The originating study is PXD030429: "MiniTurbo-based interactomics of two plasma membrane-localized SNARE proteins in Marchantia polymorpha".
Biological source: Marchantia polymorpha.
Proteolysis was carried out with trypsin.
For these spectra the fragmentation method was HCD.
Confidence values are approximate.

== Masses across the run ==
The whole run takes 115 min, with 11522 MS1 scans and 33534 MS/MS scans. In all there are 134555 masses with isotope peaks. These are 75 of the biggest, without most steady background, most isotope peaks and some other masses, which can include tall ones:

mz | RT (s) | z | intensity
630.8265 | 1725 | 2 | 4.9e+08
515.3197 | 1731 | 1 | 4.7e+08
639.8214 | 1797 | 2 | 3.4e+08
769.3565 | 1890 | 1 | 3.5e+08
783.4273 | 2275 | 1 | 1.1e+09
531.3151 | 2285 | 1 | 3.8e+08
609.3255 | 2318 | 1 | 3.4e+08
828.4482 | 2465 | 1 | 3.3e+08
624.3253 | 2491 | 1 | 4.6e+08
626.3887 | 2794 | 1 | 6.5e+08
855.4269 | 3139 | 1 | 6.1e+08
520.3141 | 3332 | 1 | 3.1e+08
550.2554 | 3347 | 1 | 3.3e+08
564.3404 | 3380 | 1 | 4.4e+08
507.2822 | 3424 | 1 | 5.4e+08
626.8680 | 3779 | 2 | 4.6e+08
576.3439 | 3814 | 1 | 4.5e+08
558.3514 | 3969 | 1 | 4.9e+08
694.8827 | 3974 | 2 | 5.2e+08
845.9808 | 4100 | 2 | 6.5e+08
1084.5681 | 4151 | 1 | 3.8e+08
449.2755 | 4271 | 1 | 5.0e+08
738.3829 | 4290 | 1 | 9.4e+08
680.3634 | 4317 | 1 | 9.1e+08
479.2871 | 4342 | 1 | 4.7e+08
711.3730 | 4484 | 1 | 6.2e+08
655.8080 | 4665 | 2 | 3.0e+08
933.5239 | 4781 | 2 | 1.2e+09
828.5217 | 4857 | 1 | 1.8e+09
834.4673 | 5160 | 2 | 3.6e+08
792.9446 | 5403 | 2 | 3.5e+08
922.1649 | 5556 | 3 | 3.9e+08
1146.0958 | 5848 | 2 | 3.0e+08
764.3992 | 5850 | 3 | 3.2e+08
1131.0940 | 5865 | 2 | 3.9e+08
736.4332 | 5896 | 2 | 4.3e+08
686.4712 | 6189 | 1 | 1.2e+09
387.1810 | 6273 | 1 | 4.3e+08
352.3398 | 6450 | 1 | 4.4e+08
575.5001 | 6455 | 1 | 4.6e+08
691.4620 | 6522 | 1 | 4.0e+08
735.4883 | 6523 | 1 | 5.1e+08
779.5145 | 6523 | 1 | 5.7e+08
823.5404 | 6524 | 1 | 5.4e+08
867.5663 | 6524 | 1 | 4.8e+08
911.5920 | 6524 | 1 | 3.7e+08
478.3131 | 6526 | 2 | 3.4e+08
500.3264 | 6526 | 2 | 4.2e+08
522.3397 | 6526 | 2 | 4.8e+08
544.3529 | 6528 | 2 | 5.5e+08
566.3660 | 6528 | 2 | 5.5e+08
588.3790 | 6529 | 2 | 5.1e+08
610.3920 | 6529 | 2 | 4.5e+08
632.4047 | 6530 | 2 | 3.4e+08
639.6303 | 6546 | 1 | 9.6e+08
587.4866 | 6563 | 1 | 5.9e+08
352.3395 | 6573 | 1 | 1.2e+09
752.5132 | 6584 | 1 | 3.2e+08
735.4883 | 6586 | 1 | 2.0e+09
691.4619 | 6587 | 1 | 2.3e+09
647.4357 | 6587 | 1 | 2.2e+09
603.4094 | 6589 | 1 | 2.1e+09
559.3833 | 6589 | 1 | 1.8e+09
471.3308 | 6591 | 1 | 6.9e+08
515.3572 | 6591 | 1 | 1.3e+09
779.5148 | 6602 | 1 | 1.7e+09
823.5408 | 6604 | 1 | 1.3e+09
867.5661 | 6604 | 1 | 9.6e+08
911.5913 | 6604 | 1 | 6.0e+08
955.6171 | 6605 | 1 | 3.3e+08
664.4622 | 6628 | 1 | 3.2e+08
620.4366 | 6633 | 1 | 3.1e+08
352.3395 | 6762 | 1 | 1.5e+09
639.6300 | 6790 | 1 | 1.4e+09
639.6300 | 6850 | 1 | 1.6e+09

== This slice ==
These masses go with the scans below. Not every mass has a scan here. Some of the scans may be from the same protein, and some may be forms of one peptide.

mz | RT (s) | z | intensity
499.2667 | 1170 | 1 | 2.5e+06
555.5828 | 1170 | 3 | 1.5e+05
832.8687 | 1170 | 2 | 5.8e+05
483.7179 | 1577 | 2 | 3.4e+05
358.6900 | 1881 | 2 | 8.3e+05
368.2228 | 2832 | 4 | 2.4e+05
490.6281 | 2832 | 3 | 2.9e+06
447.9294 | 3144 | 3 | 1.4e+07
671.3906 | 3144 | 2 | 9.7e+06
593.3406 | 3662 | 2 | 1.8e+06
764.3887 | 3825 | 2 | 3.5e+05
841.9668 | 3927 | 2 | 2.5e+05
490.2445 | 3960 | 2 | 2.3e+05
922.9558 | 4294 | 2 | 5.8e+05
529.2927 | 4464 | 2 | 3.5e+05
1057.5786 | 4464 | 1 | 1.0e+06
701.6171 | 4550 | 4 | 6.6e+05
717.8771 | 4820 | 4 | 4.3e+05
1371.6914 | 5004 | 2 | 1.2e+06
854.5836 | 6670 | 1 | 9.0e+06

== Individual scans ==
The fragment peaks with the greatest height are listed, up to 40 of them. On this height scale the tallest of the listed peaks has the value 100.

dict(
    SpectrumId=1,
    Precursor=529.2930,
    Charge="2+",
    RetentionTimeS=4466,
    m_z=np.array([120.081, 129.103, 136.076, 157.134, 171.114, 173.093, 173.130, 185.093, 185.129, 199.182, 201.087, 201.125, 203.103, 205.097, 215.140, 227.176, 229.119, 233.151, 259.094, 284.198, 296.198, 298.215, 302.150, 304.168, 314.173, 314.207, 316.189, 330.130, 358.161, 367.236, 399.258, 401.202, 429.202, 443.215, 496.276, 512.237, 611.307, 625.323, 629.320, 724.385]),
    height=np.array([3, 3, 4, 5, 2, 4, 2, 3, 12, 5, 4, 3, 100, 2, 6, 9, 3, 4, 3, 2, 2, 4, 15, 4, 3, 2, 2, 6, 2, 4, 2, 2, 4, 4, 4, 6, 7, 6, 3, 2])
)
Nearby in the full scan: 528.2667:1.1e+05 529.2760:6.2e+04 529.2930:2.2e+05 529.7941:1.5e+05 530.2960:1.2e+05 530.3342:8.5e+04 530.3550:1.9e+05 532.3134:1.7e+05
Call: IAEEVSIIPS
Assignment confidence: 99%
Other possibilities: none
From: 40S ribosomal protein S17 (AXG93_700s1060, A0A176WPF4)
Annotated peaks: a2 157.134 | int(AE-CO) 173.093 | int(SI-CO) 173.130 | y2-H2O 185.093 | b2 185.129 | int(II-CO) 199.182 | int(AE) 201.087 | int(SI) 201.125 | y2 203.103 | int(II) 227.176 | int(EV) 229.119 | int(EE) 259.094 | int(SII-H2O) 296.198 | b3 314.173 | int(SII) 314.207 | y3 316.189 | int(AEE) 330.130 | int(EEV) 358.161 | int(AEEV) 429.202 | b4 443.215 | b6-H2O 611.307 | b6 629.320 | b7-H2O 724.385

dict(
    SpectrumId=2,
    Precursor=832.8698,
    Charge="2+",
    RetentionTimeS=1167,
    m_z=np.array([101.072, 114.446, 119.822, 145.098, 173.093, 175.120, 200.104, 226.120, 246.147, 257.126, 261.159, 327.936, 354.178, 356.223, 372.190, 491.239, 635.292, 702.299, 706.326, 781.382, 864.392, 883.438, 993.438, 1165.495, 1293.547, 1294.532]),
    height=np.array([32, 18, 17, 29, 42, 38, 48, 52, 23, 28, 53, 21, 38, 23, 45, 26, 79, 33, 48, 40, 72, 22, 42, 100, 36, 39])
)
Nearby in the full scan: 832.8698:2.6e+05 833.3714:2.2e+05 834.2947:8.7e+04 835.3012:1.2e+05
Call: ATAQQGDESAAGSGQMR
Assignment confidence: 99%
Other possibilities: none
From: Uncharacterized protein (Mp_1g07380, A0AAF6AMJ4)
Annotated peaks: imm. Q 101.072 | a2 145.098 | b2 173.093 | y1 175.120 | int(AQ) 200.104 | b3-H2O 226.120 | int(QQ) 257.126 | b4-H2O 354.178 | b4 372.190 | y4 491.239 | y6 635.292 | y14-H2O 2+ 702.299 | y7 706.326 | y9 864.392 | y10 993.438 | y12 1165.495 | y13 1293.547

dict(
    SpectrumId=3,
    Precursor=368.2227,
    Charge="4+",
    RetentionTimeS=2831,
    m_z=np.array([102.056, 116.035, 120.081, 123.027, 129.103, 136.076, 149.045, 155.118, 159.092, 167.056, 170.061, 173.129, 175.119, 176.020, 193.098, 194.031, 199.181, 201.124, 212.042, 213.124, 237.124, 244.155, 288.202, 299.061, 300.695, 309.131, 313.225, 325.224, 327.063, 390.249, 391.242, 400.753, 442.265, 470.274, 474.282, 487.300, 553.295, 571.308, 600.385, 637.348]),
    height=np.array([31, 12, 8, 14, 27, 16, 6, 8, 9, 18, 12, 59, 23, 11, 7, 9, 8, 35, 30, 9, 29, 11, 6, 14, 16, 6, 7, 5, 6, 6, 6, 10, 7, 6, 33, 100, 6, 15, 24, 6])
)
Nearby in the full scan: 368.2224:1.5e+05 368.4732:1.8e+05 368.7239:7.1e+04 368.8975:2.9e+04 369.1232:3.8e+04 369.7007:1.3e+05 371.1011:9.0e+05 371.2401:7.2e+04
Call: KIAEEVSIIPSKR
Assignment confidence: 99%
Other possibilities: none
From: 40S ribosomal protein S17 (AXG93_700s1060, A0A176WPF4)
Annotated peaks: imm. E 102.056 | y1 175.119 | b4-NH3 2+ 213.124 | y4 2+ 244.155 | y5 2+ 300.695 | b3 313.225 | y3 390.249 | y7 2+ 400.753 | b4 442.265 | y4-NH3 470.274 | y4 487.300 | b5-H2O 553.295 | b5 571.308 | y5 600.385

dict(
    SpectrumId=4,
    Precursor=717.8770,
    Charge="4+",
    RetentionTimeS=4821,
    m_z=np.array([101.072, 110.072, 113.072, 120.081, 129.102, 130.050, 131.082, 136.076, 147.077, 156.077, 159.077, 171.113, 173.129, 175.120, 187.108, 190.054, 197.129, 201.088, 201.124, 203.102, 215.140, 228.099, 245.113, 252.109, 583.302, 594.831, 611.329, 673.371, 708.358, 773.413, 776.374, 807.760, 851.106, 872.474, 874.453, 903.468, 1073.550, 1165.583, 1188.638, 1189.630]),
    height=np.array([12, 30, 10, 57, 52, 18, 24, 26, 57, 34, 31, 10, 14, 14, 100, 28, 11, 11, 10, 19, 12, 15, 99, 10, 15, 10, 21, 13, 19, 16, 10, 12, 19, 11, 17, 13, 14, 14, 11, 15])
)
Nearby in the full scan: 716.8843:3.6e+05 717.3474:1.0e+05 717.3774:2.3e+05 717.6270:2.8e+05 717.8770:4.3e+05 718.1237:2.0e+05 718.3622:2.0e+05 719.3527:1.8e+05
Call: unknown

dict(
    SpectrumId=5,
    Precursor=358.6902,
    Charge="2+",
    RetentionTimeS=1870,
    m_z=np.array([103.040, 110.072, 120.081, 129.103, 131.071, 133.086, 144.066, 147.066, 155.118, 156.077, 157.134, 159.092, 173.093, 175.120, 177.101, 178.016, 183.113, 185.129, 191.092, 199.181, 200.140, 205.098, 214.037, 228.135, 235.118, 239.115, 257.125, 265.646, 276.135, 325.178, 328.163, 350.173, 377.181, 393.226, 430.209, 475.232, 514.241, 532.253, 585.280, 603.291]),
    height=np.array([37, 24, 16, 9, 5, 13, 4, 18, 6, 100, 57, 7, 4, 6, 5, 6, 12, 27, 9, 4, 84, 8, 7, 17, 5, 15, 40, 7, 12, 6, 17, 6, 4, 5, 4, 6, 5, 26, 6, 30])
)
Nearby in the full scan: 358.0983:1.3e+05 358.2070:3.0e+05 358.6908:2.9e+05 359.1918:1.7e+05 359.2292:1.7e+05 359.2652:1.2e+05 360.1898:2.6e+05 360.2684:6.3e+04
Call: IAGFATH
Assignment confidence: 99%
Other possibilities: none
From: 40S ribosomal protein S17 (AXG93_700s1060, A0A176WPF4)
Annotated peaks: imm. H 110.072 | imm. F 120.081 | y1 156.077 | a2 157.134 | int(AT) 173.093 | int(GF-CO) 177.101 | b2 185.129 | int(GF) 205.098 | y2-H2O 239.115 | y2 257.125 | int(AGF) 276.135 | y3 328.163 | int(GFAT) 377.181 | y4 475.232 | y5-H2O 514.241 | y5 532.253 | y6-H2O 585.280 | y6 603.291

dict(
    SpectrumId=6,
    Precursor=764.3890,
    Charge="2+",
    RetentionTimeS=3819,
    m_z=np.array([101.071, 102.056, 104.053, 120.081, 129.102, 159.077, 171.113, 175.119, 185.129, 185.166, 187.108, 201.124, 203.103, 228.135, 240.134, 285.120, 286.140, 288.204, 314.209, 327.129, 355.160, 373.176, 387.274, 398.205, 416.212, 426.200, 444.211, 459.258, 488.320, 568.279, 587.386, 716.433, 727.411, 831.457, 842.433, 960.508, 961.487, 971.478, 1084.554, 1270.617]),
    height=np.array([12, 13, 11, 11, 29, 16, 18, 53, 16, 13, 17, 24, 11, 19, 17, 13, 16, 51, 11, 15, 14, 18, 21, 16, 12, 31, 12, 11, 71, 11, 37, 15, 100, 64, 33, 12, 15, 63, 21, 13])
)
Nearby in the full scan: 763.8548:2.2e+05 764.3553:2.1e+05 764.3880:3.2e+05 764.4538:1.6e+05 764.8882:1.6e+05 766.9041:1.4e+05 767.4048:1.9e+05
Call: ASVDAIEDPVEQVR
Assignment confidence: 99%
Other possibilities: none
From: Uncharacterized protein (Mp_1g07380, A0AAF6AMJ4)
Annotated peaks: imm. Q 101.071 | imm. E 102.056 | b2 159.077 | y1 175.119 | int(AI) 185.129 | int(SV) 187.108 | int(QV) 228.135 | b3-H2O 240.134 | int(VDA) 286.140 | b4-H2O 355.160 | b4 373.176 | a5 416.212 | b5-H2O 426.200 | b5 444.211 | y6 727.411 | y7 842.433 | y8 971.478 | y9 1084.554 | y11 1270.617

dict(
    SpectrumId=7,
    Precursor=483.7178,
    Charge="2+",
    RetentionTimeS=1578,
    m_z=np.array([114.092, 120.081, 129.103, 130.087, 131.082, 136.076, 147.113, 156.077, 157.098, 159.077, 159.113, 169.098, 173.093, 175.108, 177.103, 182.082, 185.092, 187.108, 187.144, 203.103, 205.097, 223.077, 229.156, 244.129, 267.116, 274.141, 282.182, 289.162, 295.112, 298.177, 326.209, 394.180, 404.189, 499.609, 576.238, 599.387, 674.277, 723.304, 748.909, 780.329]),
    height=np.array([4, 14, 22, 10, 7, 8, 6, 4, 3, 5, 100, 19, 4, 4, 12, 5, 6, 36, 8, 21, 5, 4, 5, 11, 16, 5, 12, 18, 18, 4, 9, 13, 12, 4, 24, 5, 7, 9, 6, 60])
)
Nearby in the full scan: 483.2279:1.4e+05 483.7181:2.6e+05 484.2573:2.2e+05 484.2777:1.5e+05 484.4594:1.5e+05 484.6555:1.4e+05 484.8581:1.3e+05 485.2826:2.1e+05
Call: SVGFGDDGRG
Assignment confidence: 99%
Other possibilities: none
From: GRPD C-terminal domain-containing protein (AXG93_3984s1020, A0A176W251)
Annotated peaks: imm. F 120.081 | int(VG-CO) 129.103 | int(VG) 157.098 | a2 159.113 | b2-H2O 169.098 | int(GF-CO) 177.103 | b2 187.108 | int(GF) 205.097 | b3 244.129 | y3 289.162 | y4 404.189 | y6 576.238 | y7 723.304 | y8 780.329

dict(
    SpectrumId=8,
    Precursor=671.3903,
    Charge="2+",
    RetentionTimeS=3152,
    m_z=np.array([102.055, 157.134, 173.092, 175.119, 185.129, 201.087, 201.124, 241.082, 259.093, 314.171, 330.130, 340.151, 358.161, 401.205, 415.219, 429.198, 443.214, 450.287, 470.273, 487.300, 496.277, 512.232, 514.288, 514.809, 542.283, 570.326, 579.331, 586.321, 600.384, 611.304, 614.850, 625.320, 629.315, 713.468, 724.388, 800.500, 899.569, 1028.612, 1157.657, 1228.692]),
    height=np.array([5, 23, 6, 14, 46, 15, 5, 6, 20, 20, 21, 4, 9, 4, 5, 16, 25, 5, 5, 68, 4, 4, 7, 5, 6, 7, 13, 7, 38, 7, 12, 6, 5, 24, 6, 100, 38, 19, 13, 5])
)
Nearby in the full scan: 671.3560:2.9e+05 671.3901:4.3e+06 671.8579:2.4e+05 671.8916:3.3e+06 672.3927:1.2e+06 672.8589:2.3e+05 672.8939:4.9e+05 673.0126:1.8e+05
Compared with scan 3, this peptide measures about 128.10 Da lighter. Recurring here: that scan's y1, y4 and y5. Shifted by that mass: scan 3's b3 to 185.129 (b2 here), b4 to 314.171 (b3 here), b5 to 443.214 (b4 here).
Call: IAEEVSIIPSKR
Assignment confidence: 99%
Other possibilities: none
From: 40S ribosomal protein S17 (AXG93_700s1060, A0A176WPF4)
Annotated peaks: imm. E 102.055 | a2 157.134 | int(AE-CO) 173.092 | y1 175.119 | b2 185.129 | int(AE) 201.087 | int(SI) 201.124 | int(EE-H2O) 241.082 | int(EE) 259.093 | b3 314.171 | int(AEE) 330.130 | int(EEV-H2O) 340.151 | int(EEV) 358.161 | a4 415.219 | int(AEEV) 429.198 | b4 443.214 | y8 2+ 450.287 | y4-NH3 470.273 | y4 487.300 | a5 514.288 | y9 2+ 514.809 | b5 542.283 | y10-H2O 2+ 570.326 | y10 2+ 579.331 | y5 600.384 | b6-H2O 611.304 | y11 2+ 614.850 | b6 629.315 | y6 713.468 | b7-H2O 724.388 | y7 800.500 | y8 899.569 | y9 1028.612 | y10 1157.657 | y11 1228.692

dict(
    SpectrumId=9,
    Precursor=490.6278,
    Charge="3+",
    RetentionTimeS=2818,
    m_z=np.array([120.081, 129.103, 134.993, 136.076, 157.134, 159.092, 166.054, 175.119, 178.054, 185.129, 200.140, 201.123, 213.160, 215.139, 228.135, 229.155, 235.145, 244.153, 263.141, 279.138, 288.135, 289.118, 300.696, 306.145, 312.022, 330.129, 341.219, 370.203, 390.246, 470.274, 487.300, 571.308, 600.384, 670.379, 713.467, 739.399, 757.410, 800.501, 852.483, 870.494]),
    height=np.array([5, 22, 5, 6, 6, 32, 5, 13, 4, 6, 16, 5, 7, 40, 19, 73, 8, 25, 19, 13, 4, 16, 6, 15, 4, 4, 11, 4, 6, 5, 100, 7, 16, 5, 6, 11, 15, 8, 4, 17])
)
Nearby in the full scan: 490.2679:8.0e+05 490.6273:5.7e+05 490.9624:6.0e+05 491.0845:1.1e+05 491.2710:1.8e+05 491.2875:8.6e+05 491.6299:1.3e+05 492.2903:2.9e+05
The same neutral mass as scan 3, in a different charge state and at about the same time. Recurring here: that scan's b5, y1, y3, y4, y4 2+, y5 and y5 2+.
Call: KIAEEVSIIPSKR
Assignment confidence: 99%
Other possibilities: none
From: 40S ribosomal protein S17 (AXG93_700s1060, A0A176WPF4)
Annotated peaks: int(IA-CO) 157.134 | y1 175.119 | int(IA) 185.129 | int(SI) 201.123 | y4 2+ 244.153 | y5 2+ 300.696 | int(AEE) 330.129 | b7-H2O 2+ 370.203 | y3 390.246 | y4-NH3 470.274 | y4 487.300 | b5 571.308 | y5 600.384 | b6 670.379 | y6 713.467 | b7-H2O 739.399 | b7 757.410 | y7 800.501 | b8-H2O 852.483 | b8 870.494

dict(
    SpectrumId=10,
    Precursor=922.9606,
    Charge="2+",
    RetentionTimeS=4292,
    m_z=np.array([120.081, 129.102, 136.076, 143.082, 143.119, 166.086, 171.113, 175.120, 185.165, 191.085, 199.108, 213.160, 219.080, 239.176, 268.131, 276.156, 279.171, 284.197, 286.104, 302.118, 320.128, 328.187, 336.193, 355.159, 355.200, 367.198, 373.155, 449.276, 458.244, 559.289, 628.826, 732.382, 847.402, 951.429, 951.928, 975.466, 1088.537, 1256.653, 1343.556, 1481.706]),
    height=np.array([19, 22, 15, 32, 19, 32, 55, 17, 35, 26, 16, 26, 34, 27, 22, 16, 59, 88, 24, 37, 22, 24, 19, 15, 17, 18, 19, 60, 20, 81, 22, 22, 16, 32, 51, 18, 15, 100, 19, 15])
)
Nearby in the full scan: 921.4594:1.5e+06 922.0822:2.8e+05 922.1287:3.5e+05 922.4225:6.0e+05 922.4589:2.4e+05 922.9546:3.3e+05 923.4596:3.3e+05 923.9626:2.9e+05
Call: LVDC(cam)TPALQDSEVLER
Assignment confidence: 99%
Other possibilities: none
From: GRPD C-terminal domain-containing protein (AXG93_3984s1020, A0A176W251)
Annotated peaks: y1 175.120 | a2 185.165 | b2 213.160 | b3 328.187 | y11 2+ 628.826 | y6 732.382 | y7 847.402 | y8 975.466 | y9 1088.537 | y11 1256.653

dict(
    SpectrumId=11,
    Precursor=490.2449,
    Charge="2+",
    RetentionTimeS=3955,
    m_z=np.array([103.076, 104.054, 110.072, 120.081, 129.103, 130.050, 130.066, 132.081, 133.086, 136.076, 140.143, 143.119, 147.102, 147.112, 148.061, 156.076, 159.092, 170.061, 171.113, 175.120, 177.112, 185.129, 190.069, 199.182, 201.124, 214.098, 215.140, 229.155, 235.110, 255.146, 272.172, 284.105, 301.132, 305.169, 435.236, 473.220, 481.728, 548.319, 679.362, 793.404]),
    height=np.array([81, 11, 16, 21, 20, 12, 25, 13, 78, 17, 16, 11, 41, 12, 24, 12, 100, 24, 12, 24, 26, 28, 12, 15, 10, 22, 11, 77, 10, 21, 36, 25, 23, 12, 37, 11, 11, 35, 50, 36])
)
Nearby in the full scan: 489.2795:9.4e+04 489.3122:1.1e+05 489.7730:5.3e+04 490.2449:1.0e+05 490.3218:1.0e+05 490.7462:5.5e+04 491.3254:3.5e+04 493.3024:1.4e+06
Call: WNMIYPR
Assignment confidence: 99%
Other possibilities: none
From: GRPD C-terminal domain-containing protein (AXG93_3984s1020, A0A176W251)
Annotated peaks: imm. M 104.054 | imm. Y 136.076 | imm. W 159.092 | y1 175.120 | y2-NH3 255.146 | y2 272.172 | b2-NH3 284.105 | b2 301.132 | y3 435.236 | prec-NH3 2+ 481.728 | y4 548.319 | y5 679.362 | y6 793.404

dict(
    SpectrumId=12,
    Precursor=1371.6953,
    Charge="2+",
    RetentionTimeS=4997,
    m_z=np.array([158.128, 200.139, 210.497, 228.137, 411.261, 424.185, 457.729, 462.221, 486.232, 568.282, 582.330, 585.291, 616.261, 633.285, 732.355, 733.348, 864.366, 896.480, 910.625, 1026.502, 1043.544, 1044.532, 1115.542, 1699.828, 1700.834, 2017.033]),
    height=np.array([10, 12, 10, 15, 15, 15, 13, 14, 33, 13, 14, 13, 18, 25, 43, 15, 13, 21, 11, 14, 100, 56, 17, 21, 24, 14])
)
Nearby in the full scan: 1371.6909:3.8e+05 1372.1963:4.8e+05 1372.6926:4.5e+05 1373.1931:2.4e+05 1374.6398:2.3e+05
Call: unidentified

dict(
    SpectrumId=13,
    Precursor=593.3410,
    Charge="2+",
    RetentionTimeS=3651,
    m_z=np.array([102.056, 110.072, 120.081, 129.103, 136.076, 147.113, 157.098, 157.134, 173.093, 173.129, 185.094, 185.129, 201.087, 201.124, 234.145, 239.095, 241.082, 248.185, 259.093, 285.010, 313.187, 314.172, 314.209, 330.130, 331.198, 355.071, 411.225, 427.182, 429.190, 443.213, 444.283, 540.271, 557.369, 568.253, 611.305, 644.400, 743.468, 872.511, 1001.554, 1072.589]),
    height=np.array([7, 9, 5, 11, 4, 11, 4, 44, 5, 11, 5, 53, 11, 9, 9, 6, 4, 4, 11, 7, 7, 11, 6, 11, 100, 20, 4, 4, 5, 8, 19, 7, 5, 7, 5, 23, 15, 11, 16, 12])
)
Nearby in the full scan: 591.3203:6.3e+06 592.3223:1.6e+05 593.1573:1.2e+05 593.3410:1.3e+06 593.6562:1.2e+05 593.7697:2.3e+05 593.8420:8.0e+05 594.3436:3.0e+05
Relative to scan 1, this peptide measures about 128.10 Da heavier. The peaks in common include that scan's b2, b3 and b4. Moved by the same mass: that scan's y2 to 331.198 (y3 here), y3 to 444.283 (y4 here).
Call: IAEEVSIIPSK
Assignment confidence: 99%
Other possibilities: none
From: 40S ribosomal protein S17 (AXG93_700s1060, A0A176WPF4)
Annotated peaks: imm. E 102.056 | y1-H2O 129.103 | y1 147.113 | int(PS-CO) 157.098 | a2 157.134 | int(AE-CO) 173.093 | int(SI-CO) 173.129 | int(PS) 185.094 | b2 185.129 | int(AE) 201.087 | int(SI) 201.124 | y2 234.145 | int(EE-H2O) 241.082 | int(EE) 259.093 | y3-H2O 313.187 | b3 314.172 | int(SII) 314.209 | int(AEE) 330.130 | y3 331.198 | b4 443.213 | y4 444.283 | y5 557.369 | b6-H2O 611.305 | y6 644.400 | y7 743.468 | y8 872.511 | y9 1001.554 | y10 1072.589

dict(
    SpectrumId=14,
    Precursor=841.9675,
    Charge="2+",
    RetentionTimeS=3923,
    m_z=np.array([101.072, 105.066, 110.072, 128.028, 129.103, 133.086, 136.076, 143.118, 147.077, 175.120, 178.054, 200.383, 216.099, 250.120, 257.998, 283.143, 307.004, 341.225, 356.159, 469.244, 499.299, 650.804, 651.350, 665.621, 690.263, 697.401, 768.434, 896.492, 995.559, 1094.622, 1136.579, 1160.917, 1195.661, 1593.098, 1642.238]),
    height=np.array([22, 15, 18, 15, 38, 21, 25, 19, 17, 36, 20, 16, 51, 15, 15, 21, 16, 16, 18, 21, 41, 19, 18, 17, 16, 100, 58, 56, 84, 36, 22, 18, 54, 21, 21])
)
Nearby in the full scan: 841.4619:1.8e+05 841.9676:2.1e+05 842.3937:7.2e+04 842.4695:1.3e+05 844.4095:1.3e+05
Call: SQTGLTVVQAPTPINR selected as M+1
Assignment confidence: 99%
Other possibilities: none
From: Uncharacterized protein (Mp_1g07380, A0AAF6AMJ4)
Annotated peaks: imm. Q 101.072 | y1 175.120 | b2 216.099 | b4-H2O 356.159 | b5-H2O 469.244 | y4 499.299 | y6 697.401 | y7 768.434 | y8 896.492 | y9 995.559 | y10 1094.622 | y11 1195.661

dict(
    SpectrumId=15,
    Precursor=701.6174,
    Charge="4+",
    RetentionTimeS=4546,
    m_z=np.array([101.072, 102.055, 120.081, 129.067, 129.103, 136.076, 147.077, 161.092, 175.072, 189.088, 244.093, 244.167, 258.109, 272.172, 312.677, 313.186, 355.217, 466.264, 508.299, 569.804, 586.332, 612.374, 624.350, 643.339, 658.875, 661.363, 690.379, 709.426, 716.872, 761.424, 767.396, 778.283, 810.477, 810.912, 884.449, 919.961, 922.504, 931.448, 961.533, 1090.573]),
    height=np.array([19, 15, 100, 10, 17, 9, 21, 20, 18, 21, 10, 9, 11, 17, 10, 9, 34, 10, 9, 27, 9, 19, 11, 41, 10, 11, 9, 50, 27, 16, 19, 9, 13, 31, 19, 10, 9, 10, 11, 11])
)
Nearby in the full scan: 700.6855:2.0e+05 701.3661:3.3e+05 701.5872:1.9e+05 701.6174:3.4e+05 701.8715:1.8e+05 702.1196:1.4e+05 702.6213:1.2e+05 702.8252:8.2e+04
Call: TSSGAQSSGPVPHLHYSVSLTPPISAPK selected as M+1
Assignment confidence: 60%
Other possibilities: none
From: GRPD C-terminal domain-containing protein (AXG93_3984s1020, A0A176W251), if the peptide is right
Annotated peaks: imm. Q 101.072 | y1-H2O 129.103 | imm. Y 136.076 | a2 161.092 | b2 189.088 | y2 244.167 | b3-H2O 258.109 | y7 2+ 355.217 | int(PPISA) 466.264 | y6 612.374 | y7 709.426 | y8 810.477 | y17 2+ 922.504 | b19-H2O 2+ 931.448

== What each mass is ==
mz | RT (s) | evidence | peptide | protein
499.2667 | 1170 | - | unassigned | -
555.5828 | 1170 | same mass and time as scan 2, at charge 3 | ATAQQGDESAAGSGQMR | Uncharacterized protein (A0AAF6AMJ4)
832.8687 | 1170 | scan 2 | ATAQQGDESAAGSGQMR | Uncharacterized protein (A0AAF6AMJ4)
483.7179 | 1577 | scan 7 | SVGFGDDGRG | GRPD C-terminal domain-containing protein (A0A176W251)
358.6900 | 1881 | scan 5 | IAGFATH | 40S ribosomal protein S17 (A0A176WPF4)
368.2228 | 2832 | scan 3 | KIAEEVSIIPSKR | 40S ribosomal protein S17 (A0A176WPF4)
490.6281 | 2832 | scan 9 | KIAEEVSIIPSKR | 40S ribosomal protein S17 (A0A176WPF4)
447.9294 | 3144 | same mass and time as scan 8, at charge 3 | IAEEVSIIPSKR | 40S ribosomal protein S17 (A0A176WPF4)
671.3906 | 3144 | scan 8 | IAEEVSIIPSKR | 40S ribosomal protein S17 (A0A176WPF4)
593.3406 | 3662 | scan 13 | IAEEVSIIPSK | 40S ribosomal protein S17 (A0A176WPF4)
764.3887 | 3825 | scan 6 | ASVDAIEDPVEQVR | Uncharacterized protein (A0AAF6AMJ4)
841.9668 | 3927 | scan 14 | SQTGLTVVQAPTPINR selected as M+1 | Uncharacterized protein (A0AAF6AMJ4)
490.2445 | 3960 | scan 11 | WNMIYPR | GRPD C-terminal domain-containing protein (A0A176W251)
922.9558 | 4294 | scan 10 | LVDC(cam)TPALQDSEVLER | GRPD C-terminal domain-containing protein (A0A176W251)
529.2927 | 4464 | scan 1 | IAEEVSIIPS | 40S ribosomal protein S17 (A0A176WPF4)
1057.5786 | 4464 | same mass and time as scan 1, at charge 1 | IAEEVSIIPS | 40S ribosomal protein S17 (A0A176WPF4)
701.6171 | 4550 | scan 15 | TSSGAQSSGPVPHLHYSVSLTPPISAPK selected as M+1 (uncertain) | GRPD C-terminal domain-containing protein (A0A176W251), if the peptide is right
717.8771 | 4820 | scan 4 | unassigned | -
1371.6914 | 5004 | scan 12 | unassigned | -
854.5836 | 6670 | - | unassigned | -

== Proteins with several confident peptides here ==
- Scans 1, 3, 5, 8, 9 and 13: 5 peptides of 40S ribosomal protein S17 (AXG93_700s1060, A0A176WPF4). These scans cover residues 33-45 and 50-56 of its 148 residues.
- Scans 2, 6 and 14: 3 peptides of Uncharacterized protein (Mp_1g07380, A0AAF6AMJ4). These scans cover residues 2463-2492 and 2858-2874 of its 3308 residues.
- Scans 7, 10 and 11: 3 peptides of GRPD C-terminal domain-containing protein (AXG93_3984s1020, A0A176W251). These scans cover residues 48-63, 850-856 and 923-932 of its 932 residues. Scan 15 may belong here too.